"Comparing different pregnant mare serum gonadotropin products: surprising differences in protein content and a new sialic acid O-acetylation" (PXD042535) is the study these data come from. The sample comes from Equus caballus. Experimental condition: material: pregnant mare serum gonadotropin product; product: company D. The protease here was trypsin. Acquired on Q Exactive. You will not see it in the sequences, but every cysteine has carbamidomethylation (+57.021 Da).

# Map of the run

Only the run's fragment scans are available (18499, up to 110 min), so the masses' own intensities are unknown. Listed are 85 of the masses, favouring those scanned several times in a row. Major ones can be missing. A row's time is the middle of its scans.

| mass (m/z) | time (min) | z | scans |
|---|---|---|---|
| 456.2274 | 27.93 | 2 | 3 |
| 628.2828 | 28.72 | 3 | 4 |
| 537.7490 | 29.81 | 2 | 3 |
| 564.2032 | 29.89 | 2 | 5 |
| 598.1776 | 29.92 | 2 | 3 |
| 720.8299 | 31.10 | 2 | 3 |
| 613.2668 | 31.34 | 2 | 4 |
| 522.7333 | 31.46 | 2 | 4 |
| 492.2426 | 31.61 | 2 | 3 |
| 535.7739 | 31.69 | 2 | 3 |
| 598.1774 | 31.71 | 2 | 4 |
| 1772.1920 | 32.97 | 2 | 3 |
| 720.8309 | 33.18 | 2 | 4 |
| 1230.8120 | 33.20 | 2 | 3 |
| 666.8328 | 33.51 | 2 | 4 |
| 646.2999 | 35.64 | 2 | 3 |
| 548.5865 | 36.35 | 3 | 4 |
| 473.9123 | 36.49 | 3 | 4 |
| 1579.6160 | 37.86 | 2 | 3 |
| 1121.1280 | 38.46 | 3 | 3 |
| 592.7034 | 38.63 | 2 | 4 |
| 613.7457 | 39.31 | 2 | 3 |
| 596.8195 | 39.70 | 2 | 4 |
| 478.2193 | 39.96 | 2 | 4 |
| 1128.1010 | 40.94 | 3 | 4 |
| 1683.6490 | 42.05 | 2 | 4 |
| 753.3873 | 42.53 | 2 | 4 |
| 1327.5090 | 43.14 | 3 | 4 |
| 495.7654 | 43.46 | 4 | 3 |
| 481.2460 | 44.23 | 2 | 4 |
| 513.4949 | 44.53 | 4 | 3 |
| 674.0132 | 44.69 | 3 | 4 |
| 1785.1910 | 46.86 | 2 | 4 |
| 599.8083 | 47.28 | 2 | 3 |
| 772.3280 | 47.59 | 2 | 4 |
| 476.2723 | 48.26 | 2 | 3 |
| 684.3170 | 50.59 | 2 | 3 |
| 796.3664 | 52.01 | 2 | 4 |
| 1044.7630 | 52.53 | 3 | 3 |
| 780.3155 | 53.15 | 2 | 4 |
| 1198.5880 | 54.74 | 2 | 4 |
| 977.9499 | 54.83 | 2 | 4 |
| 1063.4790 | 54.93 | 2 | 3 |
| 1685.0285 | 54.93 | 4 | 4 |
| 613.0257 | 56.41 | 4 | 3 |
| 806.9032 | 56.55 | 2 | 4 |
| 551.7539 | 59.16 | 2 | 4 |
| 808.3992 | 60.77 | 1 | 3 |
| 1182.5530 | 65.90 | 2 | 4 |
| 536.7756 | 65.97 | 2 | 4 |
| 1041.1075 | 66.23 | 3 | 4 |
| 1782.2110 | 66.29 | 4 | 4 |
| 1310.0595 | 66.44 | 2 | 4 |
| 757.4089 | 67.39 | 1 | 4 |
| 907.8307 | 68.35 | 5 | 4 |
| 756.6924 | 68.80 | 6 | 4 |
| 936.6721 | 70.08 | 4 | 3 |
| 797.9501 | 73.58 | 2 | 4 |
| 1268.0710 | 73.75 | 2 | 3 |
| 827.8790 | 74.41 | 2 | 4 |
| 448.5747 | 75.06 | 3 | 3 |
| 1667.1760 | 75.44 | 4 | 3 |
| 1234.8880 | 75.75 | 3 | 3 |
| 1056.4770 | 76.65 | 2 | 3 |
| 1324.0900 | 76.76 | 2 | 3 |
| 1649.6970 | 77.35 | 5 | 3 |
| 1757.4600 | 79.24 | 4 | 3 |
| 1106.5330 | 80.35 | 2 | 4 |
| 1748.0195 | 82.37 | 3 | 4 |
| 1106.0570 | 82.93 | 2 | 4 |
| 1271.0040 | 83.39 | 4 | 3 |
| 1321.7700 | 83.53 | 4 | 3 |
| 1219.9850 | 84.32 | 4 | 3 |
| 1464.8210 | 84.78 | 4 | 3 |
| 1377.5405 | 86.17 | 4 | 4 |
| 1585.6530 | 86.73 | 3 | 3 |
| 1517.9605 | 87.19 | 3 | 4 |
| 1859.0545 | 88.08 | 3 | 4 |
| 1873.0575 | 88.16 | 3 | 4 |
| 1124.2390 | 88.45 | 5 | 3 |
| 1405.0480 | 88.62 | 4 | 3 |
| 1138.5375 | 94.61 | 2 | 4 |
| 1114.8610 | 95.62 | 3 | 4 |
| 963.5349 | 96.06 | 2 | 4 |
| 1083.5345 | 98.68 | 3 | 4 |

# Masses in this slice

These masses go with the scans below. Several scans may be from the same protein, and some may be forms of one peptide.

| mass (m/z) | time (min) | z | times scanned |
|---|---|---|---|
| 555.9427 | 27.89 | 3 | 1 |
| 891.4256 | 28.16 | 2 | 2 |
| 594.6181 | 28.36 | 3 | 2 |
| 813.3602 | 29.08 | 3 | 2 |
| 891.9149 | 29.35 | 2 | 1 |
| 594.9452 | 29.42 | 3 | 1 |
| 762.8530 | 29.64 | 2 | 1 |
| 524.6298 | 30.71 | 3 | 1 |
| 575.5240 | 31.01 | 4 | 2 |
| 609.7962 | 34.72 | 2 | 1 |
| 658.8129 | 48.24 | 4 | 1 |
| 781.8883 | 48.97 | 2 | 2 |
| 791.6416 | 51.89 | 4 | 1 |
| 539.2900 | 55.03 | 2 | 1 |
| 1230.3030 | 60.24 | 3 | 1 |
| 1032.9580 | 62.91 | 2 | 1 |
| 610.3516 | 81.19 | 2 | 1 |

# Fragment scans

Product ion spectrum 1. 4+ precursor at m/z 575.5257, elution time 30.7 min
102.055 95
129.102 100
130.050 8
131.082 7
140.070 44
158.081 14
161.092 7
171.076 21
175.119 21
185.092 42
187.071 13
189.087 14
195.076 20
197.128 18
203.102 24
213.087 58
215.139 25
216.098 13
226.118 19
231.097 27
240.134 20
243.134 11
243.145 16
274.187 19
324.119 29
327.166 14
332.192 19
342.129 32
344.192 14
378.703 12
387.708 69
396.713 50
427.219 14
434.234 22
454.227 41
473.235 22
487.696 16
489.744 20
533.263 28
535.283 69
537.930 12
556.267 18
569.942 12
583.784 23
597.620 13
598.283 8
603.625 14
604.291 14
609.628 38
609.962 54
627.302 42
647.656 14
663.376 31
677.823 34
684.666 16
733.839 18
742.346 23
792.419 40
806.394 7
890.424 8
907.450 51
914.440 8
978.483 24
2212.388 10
Candidate: ETEITNKETSTSAN(+0.98)EKTTSAR (very strong)
From: Uncharacterized protein (A0A9L0SX36)
Fragment assignments: y_1+ +R at 175.12, y_4+ +TSA at 434.23, y_5+ +T at 535.28, y_6+ +K at 663.38, y_6++ at 332.19, y_7+ +E at 792.42, y_7++ at 396.71, y_8+ +N(+0.98) at 907.45, y_8++ at 454.23, y_9+ +A at 978.48, y_9++ at 489.74, y_10++ +S at 533.26, y_11++ +T at 583.78, y_12++ +S at 627.30, y_13++ +T at 677.82, y_14++ +E at 742.35, y_15++ +K at 806.39, y_15+++ at 537.93, y_17+++ +TN at 609.63, b_2+ +ET at 231.10, y_7-H2O++ at 387.71, y_8-NH3+ at 890.42, y_14-NH3++ at 733.84, b_2-H2O+ at 213.09, b_3-H2O+ at 342.13, a_1+ at 102.06, a_2+ at 203.10, int(TS-CO) at 161.09, int(TS-H2O) at 171.08, int(AN(+0.98)) at 187.07, int(TS) at 189.09, int(IT-H2O) at 197.13, int(IT) at 215.14, int(TN) at 216.10, int(EI) at 243.13, int(NK) at 243.15, int(TNK) at 344.19, int(TNKE) at 473.24, y_17+++ M+1 at 609.96

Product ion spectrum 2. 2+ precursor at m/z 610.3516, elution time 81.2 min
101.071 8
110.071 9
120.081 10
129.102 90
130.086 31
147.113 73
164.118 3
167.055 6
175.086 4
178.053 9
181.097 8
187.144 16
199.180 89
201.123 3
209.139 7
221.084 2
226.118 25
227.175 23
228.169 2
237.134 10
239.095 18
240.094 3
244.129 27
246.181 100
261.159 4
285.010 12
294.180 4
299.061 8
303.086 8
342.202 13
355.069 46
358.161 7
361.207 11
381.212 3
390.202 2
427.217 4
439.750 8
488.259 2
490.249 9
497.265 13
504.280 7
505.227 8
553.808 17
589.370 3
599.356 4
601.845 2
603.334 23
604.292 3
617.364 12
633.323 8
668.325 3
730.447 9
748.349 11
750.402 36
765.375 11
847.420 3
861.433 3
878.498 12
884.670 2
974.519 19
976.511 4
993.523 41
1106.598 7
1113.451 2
Candidate: LLDKFLEDVK (very strong)
From: Alpha-1-antiproteinase 2 (P38029)
Fragment assignments: y_1+ +K at 147.11, y_2+ +V at 246.18, y_3+ +D at 361.21, y_4+ +E at 490.25, y_5+ +L at 603.33, y_6+ +F at 750.40, y_7+ +K at 878.50, y_7++ at 439.75, y_8+ +D at 993.52, y_8++ at 497.27, y_9+ +L at 1106.60, y_9++ at 553.81, b_2+ +LL at 227.18, b_3+ +D at 342.20, b_5+ +KF at 617.36, b_6+ +L at 730.45, b_8+ +ED at 974.52, y_1-H2O+ at 129.10, y_1-NH3+ at 130.09, y_2-H2O+ at 228.17, y_8-H2O++ at 488.26, b_5-H2O+ at 599.36, a_2+ at 199.18, a_5+ at 589.37, int(DK) at 244.13, int(FL) at 261.16, int(LED) at 358.16, int(FLE) at 390.20, int(LDKF) at 504.28, int(FLED) at 505.23, Imm-F at 120.08

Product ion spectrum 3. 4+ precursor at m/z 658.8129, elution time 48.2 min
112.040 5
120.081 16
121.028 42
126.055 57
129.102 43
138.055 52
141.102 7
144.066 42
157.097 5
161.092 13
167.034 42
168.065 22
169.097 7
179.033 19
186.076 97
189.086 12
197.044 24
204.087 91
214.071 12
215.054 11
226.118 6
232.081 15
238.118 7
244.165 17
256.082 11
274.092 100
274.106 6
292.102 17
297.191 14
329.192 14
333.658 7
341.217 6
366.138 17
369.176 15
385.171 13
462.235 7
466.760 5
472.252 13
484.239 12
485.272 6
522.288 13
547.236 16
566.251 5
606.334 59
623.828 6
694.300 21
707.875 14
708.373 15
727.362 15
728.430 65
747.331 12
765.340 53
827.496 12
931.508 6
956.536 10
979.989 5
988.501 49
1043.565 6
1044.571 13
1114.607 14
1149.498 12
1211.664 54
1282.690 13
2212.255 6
Candidate: TSDKDFAPASEVPAKSTPK and O-linked sugar of composition HexNAc1Hex1NeuAc1 (+656.228 Da), position not fixed by the fragments (strong)
From: Uncharacterized protein (A0A9L0SX36)
Fragment assignments: y_2+ +PK at 244.17, y_7+ at 728.43, y_8+ +V at 827.50, y_9+ +E at 956.54, y_10+ +S at 1043.57, y_10++ at 522.29, y_11+ +A at 1114.61, y_12+ +P at 1211.66, y_12++ at 606.33, y_13+ +A at 1282.69, b_2+ +TS at 189.09, b_5+ +DKD at 547.24, b_6+ +F at 694.30, b_7+ +A at 765.34, b_11+ at 1149.50, y_1-H2O+ at 129.10, b_7-H2O+ at 747.33, b_11-H2O++ at 566.25, a_2+ at 161.09, HexNAc fragment at 138.06, HexNAc fragment at 144.07, HexNAc-2H2O at 168.07, HexNAc-H2O at 186.08, HexNAc at 204.09, NeuAc-H2O at 274.09, NeuAc at 292.10, HexHexNAc at 366.14, Y0++ at 988.50, int(AP-CO) at 141.10, int(AP) at 169.10, int(PAK) at 297.19, int(PASE) at 385.17, int(KDFA) at 462.24, int(PASEV) at 484.24, int(PAKST) at 485.27, Imm-F at 120.08

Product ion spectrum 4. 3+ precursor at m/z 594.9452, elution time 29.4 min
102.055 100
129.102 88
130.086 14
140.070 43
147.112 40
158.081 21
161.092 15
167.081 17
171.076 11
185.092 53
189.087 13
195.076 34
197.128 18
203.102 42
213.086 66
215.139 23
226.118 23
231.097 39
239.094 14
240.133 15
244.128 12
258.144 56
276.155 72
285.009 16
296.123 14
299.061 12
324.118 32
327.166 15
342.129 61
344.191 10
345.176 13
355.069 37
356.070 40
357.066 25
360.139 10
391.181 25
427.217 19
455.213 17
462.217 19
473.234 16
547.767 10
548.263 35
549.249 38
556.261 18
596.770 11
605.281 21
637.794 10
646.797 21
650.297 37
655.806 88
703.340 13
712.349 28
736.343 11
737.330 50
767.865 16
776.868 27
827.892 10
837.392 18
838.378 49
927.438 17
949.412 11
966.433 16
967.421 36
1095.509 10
Against scan 1, this peptide measures about 516.26 Da lighter. Shared peaks include scan 1's b_2+. Shifted by that mass, divided by the ion's charge: that scan's y_6+ to 147.11 (y_1+ here), y_7+ to 276.16 (y_2+ here), y_8+ to 391.18 (y_3+ here), y_9+ to 462.22 (y_4+ here), y_15++ to 548.26 (y_10++ here).
Candidate: ETEITNKETSTSAN(+0.98)EK (very strong)
From: Uncharacterized protein (A0A9L0SX36)
Fragment assignments: y_1+ +K at 147.11, y_2+ +E at 276.16, y_3+ +N(+0.98) at 391.18, y_4+ +A at 462.22, y_5+ +S at 549.25, y_6+ +T at 650.30, y_7+ +S at 737.33, y_8+ +T at 838.38, y_9+ +E at 967.42, y_10+ +K at 1095.51, y_10++ at 548.26, y_11++ +N at 605.28, y_12++ +T at 655.81, y_13++ +I at 712.35, y_14++ +E at 776.87, b_2+ +ET at 231.10, b_3+ +E at 360.14, y_1-H2O+ at 129.10, y_1-NH3+ at 130.09, y_2-H2O+ at 258.14, y_9-H2O+ at 949.41, y_11-NH3++ at 596.77, y_12-H2O++ at 646.80, y_13-H2O++ at 703.34, y_14-H2O++ at 767.87, b_2-H2O+ at 213.09, b_3-H2O+ at 342.13, b_4-H2O+ at 455.21, b_5-H2O+ at 556.26, b_8-H2O+ at 927.44, a_1+ at 102.06, a_2+ at 203.10, int(TS-CO) at 161.09, int(TS-H2O) at 171.08, int(TS) at 189.09, int(IT-H2O) at 197.13, int(IT) at 215.14, int(TNK) at 344.19, int(TNKE) at 473.23

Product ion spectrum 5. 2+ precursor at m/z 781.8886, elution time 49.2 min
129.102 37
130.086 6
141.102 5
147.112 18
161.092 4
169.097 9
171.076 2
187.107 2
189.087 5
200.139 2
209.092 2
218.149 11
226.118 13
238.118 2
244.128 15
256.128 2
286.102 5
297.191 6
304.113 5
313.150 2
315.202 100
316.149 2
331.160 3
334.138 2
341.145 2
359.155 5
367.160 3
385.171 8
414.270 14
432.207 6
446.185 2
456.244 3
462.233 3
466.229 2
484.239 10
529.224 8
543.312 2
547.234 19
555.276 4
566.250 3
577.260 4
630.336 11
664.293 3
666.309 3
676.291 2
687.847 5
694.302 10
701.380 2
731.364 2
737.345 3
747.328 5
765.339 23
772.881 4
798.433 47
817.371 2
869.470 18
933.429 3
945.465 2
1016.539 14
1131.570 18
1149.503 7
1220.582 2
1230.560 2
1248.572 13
Candidate: TSDKDFAPASEVPAK (very strong)
From: Uncharacterized protein (A0A9L0SX36)
Fragment assignments: y_1+ +K at 147.11, y_2+ +A at 218.15, y_3+ +P at 315.20, y_4+ +V at 414.27, y_5+ +E at 543.31, y_7+ +AS at 701.38, y_8+ +P at 798.43, y_9+ +A at 869.47, y_10+ +F at 1016.54, y_11+ +D at 1131.57, y_13++ +DK at 687.85, y_14++ +S at 731.36, b_2+ +TS at 189.09, b_3+ +D at 304.11, b_4+ +K at 432.21, b_5+ +D at 547.23, b_6+ +F at 694.30, b_7+ +A at 765.34, b_9+ +PA at 933.43, b_11+ +SE at 1149.50, b_12+ +V at 1248.57, y_1-H2O+ at 129.10, y_1-NH3+ at 130.09, y_2-H2O+ at 200.14, y_3-H2O+ at 297.19, b_2-H2O+ at 171.08, b_3-H2O+ at 286.10, b_5-H2O+ at 529.22, b_6-H2O+ at 676.29, b_7-H2O+ at 747.33, b_11-H2O++ at 566.25, b_12-H2O+ at 1230.56, a_2+ at 161.09, a_6+ at 666.31, a_7+ at 737.35, a_12+ at 1220.58, prec-H2O++ at 772.88, int(AP-CO) at 141.10, int(AP) at 169.10, int(PAS-H2O) at 238.12, int(DK) at 244.13, int(PAS) at 256.13, int(SDK-H2O) at 313.15, int(SEV) at 316.15, int(SDK) at 331.16, int(DFA) at 334.14, int(DKD) at 359.16, int(PASE) at 385.17, int(SDKD) at 446.19, int(KDFA) at 462.23, int(PASEV) at 484.24

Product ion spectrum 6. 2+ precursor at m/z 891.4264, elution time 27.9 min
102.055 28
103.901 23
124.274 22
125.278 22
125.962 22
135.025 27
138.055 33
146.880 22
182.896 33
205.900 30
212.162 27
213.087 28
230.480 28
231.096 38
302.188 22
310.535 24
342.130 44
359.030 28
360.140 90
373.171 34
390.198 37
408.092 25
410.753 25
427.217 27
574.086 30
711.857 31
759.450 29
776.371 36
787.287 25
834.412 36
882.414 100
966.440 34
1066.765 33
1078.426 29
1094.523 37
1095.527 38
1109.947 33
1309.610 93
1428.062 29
Against scan 4, this peptide measures about 0.98 Da lighter. Shared peaks include that scan's b_2+ and b_3+. Moved by the same mass, divided by the ion's charge: that scan's y_3+ to 390.20, y_9+ to 966.44, y_10+ to 1094.52, y_13++ to 711.86, y_14++ to 776.37.
Candidate: ETEITNKETSTSANEK (strong)
From: Uncharacterized protein (A0A9L0SX36)
Fragment assignments: y_3+ +NEK at 390.20, y_9+ at 966.44, y_10+ +K at 1094.52, y_12+ +TN at 1309.61, y_13++ +I at 711.86, y_14++ +E at 776.37, b_2+ +ET at 231.10, b_3+ +E at 360.14, y_3-NH3+ at 373.17, b_2-H2O+ at 213.09, b_3-H2O+ at 342.13, a_1+ at 102.06, prec-H2O++ at 882.41, y_10+ M+1 at 1095.53

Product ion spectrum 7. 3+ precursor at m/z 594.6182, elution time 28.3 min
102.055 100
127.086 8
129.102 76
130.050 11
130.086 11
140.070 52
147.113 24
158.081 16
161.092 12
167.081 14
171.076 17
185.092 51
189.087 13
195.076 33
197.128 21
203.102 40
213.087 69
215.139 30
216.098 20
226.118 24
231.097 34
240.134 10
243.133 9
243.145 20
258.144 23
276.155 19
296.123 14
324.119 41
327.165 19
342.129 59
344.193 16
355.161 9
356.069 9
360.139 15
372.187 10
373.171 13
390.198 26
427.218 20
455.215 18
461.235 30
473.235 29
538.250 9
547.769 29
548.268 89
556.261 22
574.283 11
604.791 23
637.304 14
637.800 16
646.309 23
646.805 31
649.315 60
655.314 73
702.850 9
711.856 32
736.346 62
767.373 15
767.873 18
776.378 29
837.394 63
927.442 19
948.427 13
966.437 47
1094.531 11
The same neutral mass as scan 6, in a different charge state and at about the same time. Recurring here: that scan's b_2+, b_3+, y_3+, y_9+, y_10+, y_13++ and y_14++.
Candidate: ETEITNKETSTSANEK (very strong)
From: Uncharacterized protein (A0A9L0SX36)
Fragment assignments: y_1+ +K at 147.11, y_2+ +E at 276.16, y_3+ +N at 390.20, y_4+ +A at 461.24, y_5+ +S at 548.27, y_6+ +T at 649.32, y_7+ +S at 736.35, y_8+ +T at 837.39, y_9+ +E at 966.44, y_10+ +K at 1094.53, y_10++ at 547.77, y_11++ +N at 604.79, y_12++ +T at 655.31, y_13++ +I at 711.86, y_14++ +E at 776.38, b_2+ +ET at 231.10, b_3+ +E at 360.14, y_1-H2O+ at 129.10, y_1-NH3+ at 130.09, y_2-H2O+ at 258.14, y_3-H2O+ at 372.19, y_3-NH3+ at 373.17, y_9-H2O+ at 948.43, y_12-H2O++ at 646.31, y_12-NH3++ at 646.81, y_13-H2O++ at 702.85, y_14-H2O++ at 767.37, b_2-H2O+ at 213.09, b_3-H2O+ at 342.13, b_4-H2O+ at 455.22, b_5-H2O+ at 556.26, b_8-H2O+ at 927.44, a_1+ at 102.06, a_2+ at 203.10, int(TS-CO) at 161.09, int(TS-H2O) at 171.08, int(TS) at 189.09, int(IT-H2O) at 197.13, int(IT) at 215.14, int(TN) at 216.10, int(EI) at 243.13, int(NK) at 243.15, int(TNK) at 344.19, int(TNKE) at 473.24, y_14-H2O++ M+1 at 767.87

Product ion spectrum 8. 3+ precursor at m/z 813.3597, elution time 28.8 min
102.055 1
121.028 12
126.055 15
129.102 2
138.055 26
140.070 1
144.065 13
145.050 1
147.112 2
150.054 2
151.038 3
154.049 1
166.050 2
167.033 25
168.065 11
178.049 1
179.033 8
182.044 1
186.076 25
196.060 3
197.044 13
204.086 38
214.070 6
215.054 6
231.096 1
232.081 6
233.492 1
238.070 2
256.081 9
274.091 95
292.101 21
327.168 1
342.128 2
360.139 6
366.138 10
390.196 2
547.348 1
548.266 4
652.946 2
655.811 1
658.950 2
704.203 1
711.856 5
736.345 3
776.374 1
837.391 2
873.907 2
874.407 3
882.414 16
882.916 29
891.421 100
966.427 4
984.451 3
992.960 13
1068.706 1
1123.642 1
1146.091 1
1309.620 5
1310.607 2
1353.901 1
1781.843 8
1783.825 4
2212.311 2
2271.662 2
Candidate: ETEITNKETSTSANEK, carrying O-linked sugar of composition HexNAc1Hex1NeuAc1 (+656.228 Da) at an undetermined site (strong)
From: Uncharacterized protein (A0A9L0SX36)
Fragment assignments: y_1+ +K at 147.11, y_3+ +NE at 390.20, y_5+ +SA at 548.27, y_7+ +ST at 736.35, y_8+ +T at 837.39, y_9+ +E at 966.43, y_12+ +TNK at 1309.62, y_13++ +I at 711.86, y_14++ +E at 776.37, b_2+ +ET at 231.10, b_3+ +E at 360.14, y_1-H2O+ at 129.10, b_3-H2O+ at 342.13, a_1+ at 102.06, HexNAc fragment at 138.06, HexNAc fragment at 144.07, HexNAc-2H2O at 168.07, HexNAc-H2O at 186.08, HexNAc at 204.09, NeuAc-H2O at 274.09, NeuAc at 292.10, HexHexNAc at 366.14, Y0++ at 891.42, Y1++ at 992.96, Y0+ at 1781.84

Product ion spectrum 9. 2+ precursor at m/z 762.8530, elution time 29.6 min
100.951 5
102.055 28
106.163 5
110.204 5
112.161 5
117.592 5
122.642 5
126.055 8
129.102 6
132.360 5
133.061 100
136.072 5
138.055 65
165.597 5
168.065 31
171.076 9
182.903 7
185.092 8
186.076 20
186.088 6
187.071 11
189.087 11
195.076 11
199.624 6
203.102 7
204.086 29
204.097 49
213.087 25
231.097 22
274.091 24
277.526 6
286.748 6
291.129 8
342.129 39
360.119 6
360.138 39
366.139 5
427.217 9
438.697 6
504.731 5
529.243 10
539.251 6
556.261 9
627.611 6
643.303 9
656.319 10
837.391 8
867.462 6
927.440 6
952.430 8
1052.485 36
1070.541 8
Compared with scan 7, this peptide measures about 257.14 Da lighter. Shared peaks include that scan's b_2+ and b_3+. Moved by the same mass: that scan's y_3+ to 133.06 (y_1+ here), y_4+ to 204.10 (y_2+ here), y_5+ to 291.13 (y_3+ here), y_10+ to 837.39 (y_8+ here).
Candidate: ETEITNKETSTSAN (very strong)
From: Uncharacterized protein (A0A9L0SX36)
Fragment assignments: y_1+ +N at 133.06, y_2+ +A at 204.10, y_3+ +S at 291.13, y_8+ at 837.39, y_10+ +TN at 1052.49, b_2+ +ET at 231.10, b_3+ +E at 360.14, y_2-H2O+ at 186.09, y_2-NH3+ at 187.07, b_2-H2O+ at 213.09, b_3-H2O+ at 342.13, b_5-H2O+ at 556.26, b_8-H2O+ at 927.44, a_1+ at 102.06, a_2+ at 203.10, int(TS-H2O) at 171.08, int(TS) at 189.09

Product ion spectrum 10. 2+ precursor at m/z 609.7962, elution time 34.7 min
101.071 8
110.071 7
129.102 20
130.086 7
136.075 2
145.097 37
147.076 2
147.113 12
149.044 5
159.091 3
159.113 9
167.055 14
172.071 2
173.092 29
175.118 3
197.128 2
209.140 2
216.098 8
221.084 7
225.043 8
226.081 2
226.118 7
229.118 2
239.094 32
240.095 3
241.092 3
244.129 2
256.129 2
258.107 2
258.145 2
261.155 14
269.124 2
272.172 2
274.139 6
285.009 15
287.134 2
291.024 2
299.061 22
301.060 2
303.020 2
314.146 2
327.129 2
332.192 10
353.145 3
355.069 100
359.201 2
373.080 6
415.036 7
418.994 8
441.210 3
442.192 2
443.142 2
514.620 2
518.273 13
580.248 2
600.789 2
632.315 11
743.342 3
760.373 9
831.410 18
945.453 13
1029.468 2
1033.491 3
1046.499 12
Candidate: TATNAQNWANK (very strong)
From: Cysteine-rich secretory protein 3 (CRISP3, O19010)
Fragment assignments: y_1+ +K at 147.11, y_2+ +N at 261.16, y_3+ +A at 332.19, y_4+ +W at 518.27, y_5+ +N at 632.32, y_6+ +Q at 760.37, y_7+ +A at 831.41, y_8+ +N at 945.45, y_9+ +T at 1046.50, b_2+ +TA at 173.09, b_3+ +T at 274.14, y_1-H2O+ at 129.10, y_1-NH3+ at 130.09, y_2-NH3+ at 244.13, y_6-NH3+ at 743.34, y_9-NH3+ at 1029.47, b_3-H2O+ at 256.13, b_5-H2O+ at 441.21, b_5-NH3+ at 442.19, a_2+ at 145.10, prec-H2O++ at 600.79, int(ATN-H2O) at 269.12, int(ATN) at 287.13, int(NAQ) at 314.15, Imm-Q at 101.07, Imm-W at 159.09

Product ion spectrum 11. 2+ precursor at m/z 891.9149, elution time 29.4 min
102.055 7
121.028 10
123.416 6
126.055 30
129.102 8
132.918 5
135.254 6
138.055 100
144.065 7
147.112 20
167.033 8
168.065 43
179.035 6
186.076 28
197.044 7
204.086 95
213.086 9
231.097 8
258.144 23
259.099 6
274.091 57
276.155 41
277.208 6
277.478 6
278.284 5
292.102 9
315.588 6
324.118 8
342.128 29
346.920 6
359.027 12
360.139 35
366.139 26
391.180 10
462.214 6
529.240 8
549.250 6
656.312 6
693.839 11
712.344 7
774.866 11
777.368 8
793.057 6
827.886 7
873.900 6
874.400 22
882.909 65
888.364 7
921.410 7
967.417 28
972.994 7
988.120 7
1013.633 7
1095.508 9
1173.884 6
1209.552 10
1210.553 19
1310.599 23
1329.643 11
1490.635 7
The same neutral mass as scan 4, in a different charge state and at about the same time. Recurring here: scan 4's y_1+, y_2+, y_3+, y_4+, y_5+, y_9+, y_10+ and y_13++.
Candidate: ETEITNKETSTSAN(+0.98)EK (very strong)
From: Uncharacterized protein (A0A9L0SX36)
Fragment assignments: y_1+ +K at 147.11, y_2+ +E at 276.16, y_3+ +N(+0.98) at 391.18, y_4+ +A at 462.21, y_5+ +S at 549.25, y_9+ at 967.42, y_10+ +K at 1095.51, y_11+ +N at 1209.55, y_12+ +T at 1310.60, y_13++ +I at 712.34, b_2+ +ET at 231.10, b_3+ +E at 360.14, y_1-H2O+ at 129.10, y_2-H2O+ at 258.14, b_2-H2O+ at 213.09, b_3-H2O+ at 342.13, b_14-NH3+ at 1490.64, a_1+ at 102.06, prec-H2O++ at 882.91

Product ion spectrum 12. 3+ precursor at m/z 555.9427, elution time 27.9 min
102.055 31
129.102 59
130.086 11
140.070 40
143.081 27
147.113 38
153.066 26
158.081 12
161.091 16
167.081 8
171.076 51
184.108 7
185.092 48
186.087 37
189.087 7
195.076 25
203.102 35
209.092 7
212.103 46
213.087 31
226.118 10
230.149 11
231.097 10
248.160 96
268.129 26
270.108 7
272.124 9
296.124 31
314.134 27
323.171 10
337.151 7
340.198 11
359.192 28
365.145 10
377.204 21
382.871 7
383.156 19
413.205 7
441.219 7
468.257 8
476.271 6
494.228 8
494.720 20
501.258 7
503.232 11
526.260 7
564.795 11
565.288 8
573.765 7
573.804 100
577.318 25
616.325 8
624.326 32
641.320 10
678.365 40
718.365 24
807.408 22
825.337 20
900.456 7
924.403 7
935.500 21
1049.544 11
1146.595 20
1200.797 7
Candidate: ETTSTPNKETTVETK (very strong)
From: Uncharacterized protein (A0A9L0SX36)
Fragment assignments: y_1+ +K at 147.11, y_2+ +T at 248.16, y_3+ +E at 377.20, y_4+ +V at 476.27, y_5+ +T at 577.32, y_6+ +T at 678.37, y_7+ +E at 807.41, y_8+ +K at 935.50, y_8++ at 468.26, y_9+ +N at 1049.54, y_10+ +P at 1146.60, y_10++ at 573.80, y_11++ +T at 624.33, y_13++ +TS at 718.37, b_2+ +ET at 231.10, y_1-H2O+ at 129.10, y_1-NH3+ at 130.09, y_2-H2O+ at 230.15, y_3-H2O+ at 359.19, y_10-H2O++ at 564.80, y_10-NH3++ at 565.29, b_2-H2O+ at 213.09, b_3-H2O+ at 314.13, a_1+ at 102.06, a_2+ at 203.10, int(TS-CO) at 161.09, int(TS-H2O) at 171.08, int(PN-CO) at 184.11, int(TS) at 189.09, int(PN) at 212.10, int(PNK) at 340.20

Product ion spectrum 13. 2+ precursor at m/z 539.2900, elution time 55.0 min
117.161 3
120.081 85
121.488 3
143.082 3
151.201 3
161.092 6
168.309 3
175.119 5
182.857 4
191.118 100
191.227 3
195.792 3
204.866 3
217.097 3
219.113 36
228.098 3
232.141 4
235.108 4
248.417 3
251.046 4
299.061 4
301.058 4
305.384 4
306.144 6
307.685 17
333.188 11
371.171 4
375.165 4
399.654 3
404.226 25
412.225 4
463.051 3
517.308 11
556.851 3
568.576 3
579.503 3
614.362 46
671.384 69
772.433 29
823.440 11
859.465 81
Candidate: AFSTGPLATGR (very strong)
From: Immunoglobulin V-set domain-containing protein (A0A5F5Q264)
Fragment assignments: y_1+ +R at 175.12, y_2+ +G at 232.14, y_3+ +T at 333.19, y_4+ +A at 404.23, y_5+ +L at 517.31, y_6+ +P at 614.36, y_6++ at 307.69, y_7+ +G at 671.38, y_8+ +T at 772.43, y_9+ +S at 859.47, b_2+ +AF at 219.11, b_3+ +S at 306.14, a_2+ at 191.12, int(FS-H2O) at 217.10, int(FS) at 235.11, Imm-F at 120.08

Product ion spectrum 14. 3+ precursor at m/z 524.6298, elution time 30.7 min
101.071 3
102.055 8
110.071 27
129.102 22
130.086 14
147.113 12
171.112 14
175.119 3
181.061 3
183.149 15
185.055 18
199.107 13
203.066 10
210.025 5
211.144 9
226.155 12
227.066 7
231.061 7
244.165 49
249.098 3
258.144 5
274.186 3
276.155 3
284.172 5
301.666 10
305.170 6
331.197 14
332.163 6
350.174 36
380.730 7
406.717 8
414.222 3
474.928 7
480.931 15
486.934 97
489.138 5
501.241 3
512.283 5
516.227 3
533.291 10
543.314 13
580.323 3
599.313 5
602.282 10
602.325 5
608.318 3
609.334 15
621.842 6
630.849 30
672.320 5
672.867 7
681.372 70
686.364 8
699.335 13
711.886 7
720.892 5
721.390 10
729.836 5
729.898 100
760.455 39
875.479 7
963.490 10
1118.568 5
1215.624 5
Candidate: IPTTQRN(+0.98)KVTTSPK (strong)
From: Uncharacterized protein (A0A9L0SX36)
Fragment assignments: y_1+ +K at 147.11, y_2+ +P at 244.17, y_3+ +S at 331.20, y_5+ +TT at 533.29, y_7+ +KV at 760.46, y_7++ at 380.73, y_8+ +N(+0.98) at 875.48, y_10++ +QR at 580.32, y_11++ +T at 630.85, y_12++ +T at 681.37, y_13++ +P at 729.90, y_13+++ at 486.93, b_2+ +IP at 211.14, b_7++ at 406.72, y_1-H2O+ at 129.10, y_1-NH3+ at 130.09, y_2-H2O+ at 226.16, y_5-H2O++ at 258.14, y_11-H2O++ at 621.84, y_13-H2O++ at 720.89, y_13-NH3++ at 721.39, a_2+ at 183.15, int(PT-CO) at 171.11, int(PT) at 199.11, int(TQRN(+0.98)) at 501.24, Imm-Q at 101.07

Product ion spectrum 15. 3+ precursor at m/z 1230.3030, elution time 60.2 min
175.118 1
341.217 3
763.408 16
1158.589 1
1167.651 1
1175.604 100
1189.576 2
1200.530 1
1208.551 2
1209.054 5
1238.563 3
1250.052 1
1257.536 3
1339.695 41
Candidate: MEHQEVVFLLLLFLKSGHGDILDDYVTTQGASL (weak)
From: Plasminogen (PLG, A0A9L0SQ87), if the peptide is right
Fragment assignments: y_22++ at 1175.60, b_11+ at 1339.70

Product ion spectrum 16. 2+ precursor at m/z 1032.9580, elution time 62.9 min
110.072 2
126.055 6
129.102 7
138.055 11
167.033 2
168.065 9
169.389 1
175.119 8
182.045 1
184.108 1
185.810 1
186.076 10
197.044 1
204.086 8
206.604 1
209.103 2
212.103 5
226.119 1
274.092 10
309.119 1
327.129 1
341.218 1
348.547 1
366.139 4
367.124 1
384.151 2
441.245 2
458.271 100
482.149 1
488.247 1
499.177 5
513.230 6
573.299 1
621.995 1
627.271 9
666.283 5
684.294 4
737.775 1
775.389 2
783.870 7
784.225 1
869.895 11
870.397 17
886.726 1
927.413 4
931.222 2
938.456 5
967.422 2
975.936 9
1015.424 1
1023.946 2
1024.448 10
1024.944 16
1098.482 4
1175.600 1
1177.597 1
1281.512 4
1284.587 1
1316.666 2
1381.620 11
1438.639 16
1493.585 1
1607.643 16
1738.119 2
Candidate: NPDGDKGPWCYTTDPSVR (very strong)
From: Plasminogen (PLG, A0A9L0SQ87)
Fragment assignments: y_1+ +R at 175.12, y_4+ +PSV at 458.27, y_5+ +D at 573.30, y_7+ +TT at 775.39, y_8+ +Y at 938.46, y_9+ +C at 1098.48, y_11+ +PW at 1381.62, y_12+ +G at 1438.64, y_13++ +K at 783.87, y_15++ +GD at 869.90, y_16++ +D at 927.41, y_17++ +P at 975.94, b_2+ +NP at 212.10, b_3+ +D at 327.13, b_4+ +G at 384.15, b_5+ +D at 499.18, b_6+ +K at 627.27, b_7+ +G at 684.29, b_9+ +PW at 967.42, b_14+ at 1607.64, y_4-NH3+ at 441.25, b_3-H2O+ at 309.12, b_4-H2O+ at 366.14, b_4-NH3+ at 367.12, b_5-NH3+ at 482.15, b_7-H2O+ at 666.28, a_2+ at 184.11, prec-H2O++ at 1023.95, prec-NH3++ at 1024.45, int(PDGDK) at 513.23, y_15++ M+1 at 870.40, prec-NH3++ M+1 at 1024.94

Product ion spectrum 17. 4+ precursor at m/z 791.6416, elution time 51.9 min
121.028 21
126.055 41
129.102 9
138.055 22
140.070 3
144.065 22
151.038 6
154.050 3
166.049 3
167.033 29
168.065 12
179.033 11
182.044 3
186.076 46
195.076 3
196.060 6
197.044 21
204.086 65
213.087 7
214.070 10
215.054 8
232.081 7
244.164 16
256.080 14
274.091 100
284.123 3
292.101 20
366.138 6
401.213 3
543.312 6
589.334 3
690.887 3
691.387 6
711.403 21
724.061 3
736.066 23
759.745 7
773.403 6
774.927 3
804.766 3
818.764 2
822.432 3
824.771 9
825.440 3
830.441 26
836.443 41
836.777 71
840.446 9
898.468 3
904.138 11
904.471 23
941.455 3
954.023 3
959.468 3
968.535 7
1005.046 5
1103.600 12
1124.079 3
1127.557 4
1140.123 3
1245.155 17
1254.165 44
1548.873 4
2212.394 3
Candidate: ETAPTTTKEPAPTTLKEPAPTTPK, carrying O-linked sugar of composition HexNAc1Hex1NeuAc1 (+656.228 Da) at an undetermined site (strong)
From: Uncharacterized protein (A0A9L0SX36)
Fragment assignments: y_2+ +PK at 244.16, y_5+ +PTT at 543.31, y_7+ +PA at 711.40, y_8+ +E at 840.45, y_9+ +K at 968.54, y_13++ at 690.89, y_15+ +PA at 1548.87, y_15++ at 774.93, y_18++ +TKE at 954.02, y_21++ +PTT at 1103.60, y_21+++ at 736.07, y_22+++ +A at 759.75, b_9+ at 959.47, b_11+ +PA at 1127.56, y_1-H2O+ at 129.10, y_8-H2O+ at 822.43, b_2-H2O+ at 213.09, b_3-H2O+ at 284.12, b_9-H2O+ at 941.46, b_16-H2O++ at 825.44, b_22-NH3++ at 1124.08, HexNAc fragment at 138.06, HexNAc fragment at 144.07, HexNAc-2H2O at 168.07, HexNAc-H2O at 186.08, HexNAc at 204.09, NeuAc-H2O at 274.09, NeuAc at 292.10, HexHexNAc at 366.14, Y0+++ at 836.44, Y1+++ at 904.14, Y0++ at 1254.17, Y0+++ M+1 at 836.78, Y1+++ M+1 at 904.47

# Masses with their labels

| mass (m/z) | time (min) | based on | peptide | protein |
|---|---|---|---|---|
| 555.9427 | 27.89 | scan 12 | ETTSTPNKETTVETK | Uncharacterized protein (A0A9L0SX36) |
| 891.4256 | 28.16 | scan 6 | ETEITNKETSTSANEK | Uncharacterized protein (A0A9L0SX36) |
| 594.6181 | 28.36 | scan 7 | ETEITNKETSTSANEK | Uncharacterized protein (A0A9L0SX36) |
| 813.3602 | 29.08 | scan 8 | ETEITNKETSTSANEK with O-linked sugar of composition HexNAc1Hex1NeuAc1 (+656.228 Da) (unlocalised) | Uncharacterized protein (A0A9L0SX36) |
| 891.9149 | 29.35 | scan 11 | ETEITNKETSTSAN(+0.98)EK | Uncharacterized protein (A0A9L0SX36) |
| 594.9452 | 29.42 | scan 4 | ETEITNKETSTSAN(+0.98)EK | Uncharacterized protein (A0A9L0SX36) |
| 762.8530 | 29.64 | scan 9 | ETEITNKETSTSAN | Uncharacterized protein (A0A9L0SX36) |
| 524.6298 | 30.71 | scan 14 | IPTTQRN(+0.98)KVTTSPK | Uncharacterized protein (A0A9L0SX36) |
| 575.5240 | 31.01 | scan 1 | ETEITNKETSTSAN(+0.98)EKTTSAR | Uncharacterized protein (A0A9L0SX36) |
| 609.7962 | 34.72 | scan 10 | TATNAQNWANK | CRISP3 |
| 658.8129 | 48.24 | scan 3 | TSDKDFAPASEVPAKSTPK and O-linked sugar of composition HexNAc1Hex1NeuAc1 (+656.228 Da), position not fixed by the fragments | Uncharacterized protein (A0A9L0SX36) |
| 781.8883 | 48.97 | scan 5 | TSDKDFAPASEVPAK | Uncharacterized protein (A0A9L0SX36) |
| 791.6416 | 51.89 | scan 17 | ETAPTTTKEPAPTTLKEPAPTTPK + O-linked sugar of composition HexNAc1Hex1NeuAc1 (+656.228 Da) (site open) | Uncharacterized protein (A0A9L0SX36) |
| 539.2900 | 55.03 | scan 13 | AFSTGPLATGR | Immunoglobulin V-set domain-containing protein (A0A5F5Q264) |
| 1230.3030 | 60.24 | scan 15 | MEHQEVVFLLLLFLKSGHGDILDDYVTTQGASL (uncertain) | PLG, if the peptide is right |
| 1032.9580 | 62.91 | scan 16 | NPDGDKGPWCYTTDPSVR | PLG |
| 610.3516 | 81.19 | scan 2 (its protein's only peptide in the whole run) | LLDKFLEDVK | Alpha-1-antiproteinase 2 (P38029) (rests on one peptide) |

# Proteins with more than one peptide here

- Scans 1, 3, 4, 5, 6, 7, 8, 9, 11, 12, 14 and 17: 8 peptides of Uncharacterized protein (A0A9L0SX36). These scans cover residues 105-118, 140-175, 181-199 and 326-349 of its 813 residues.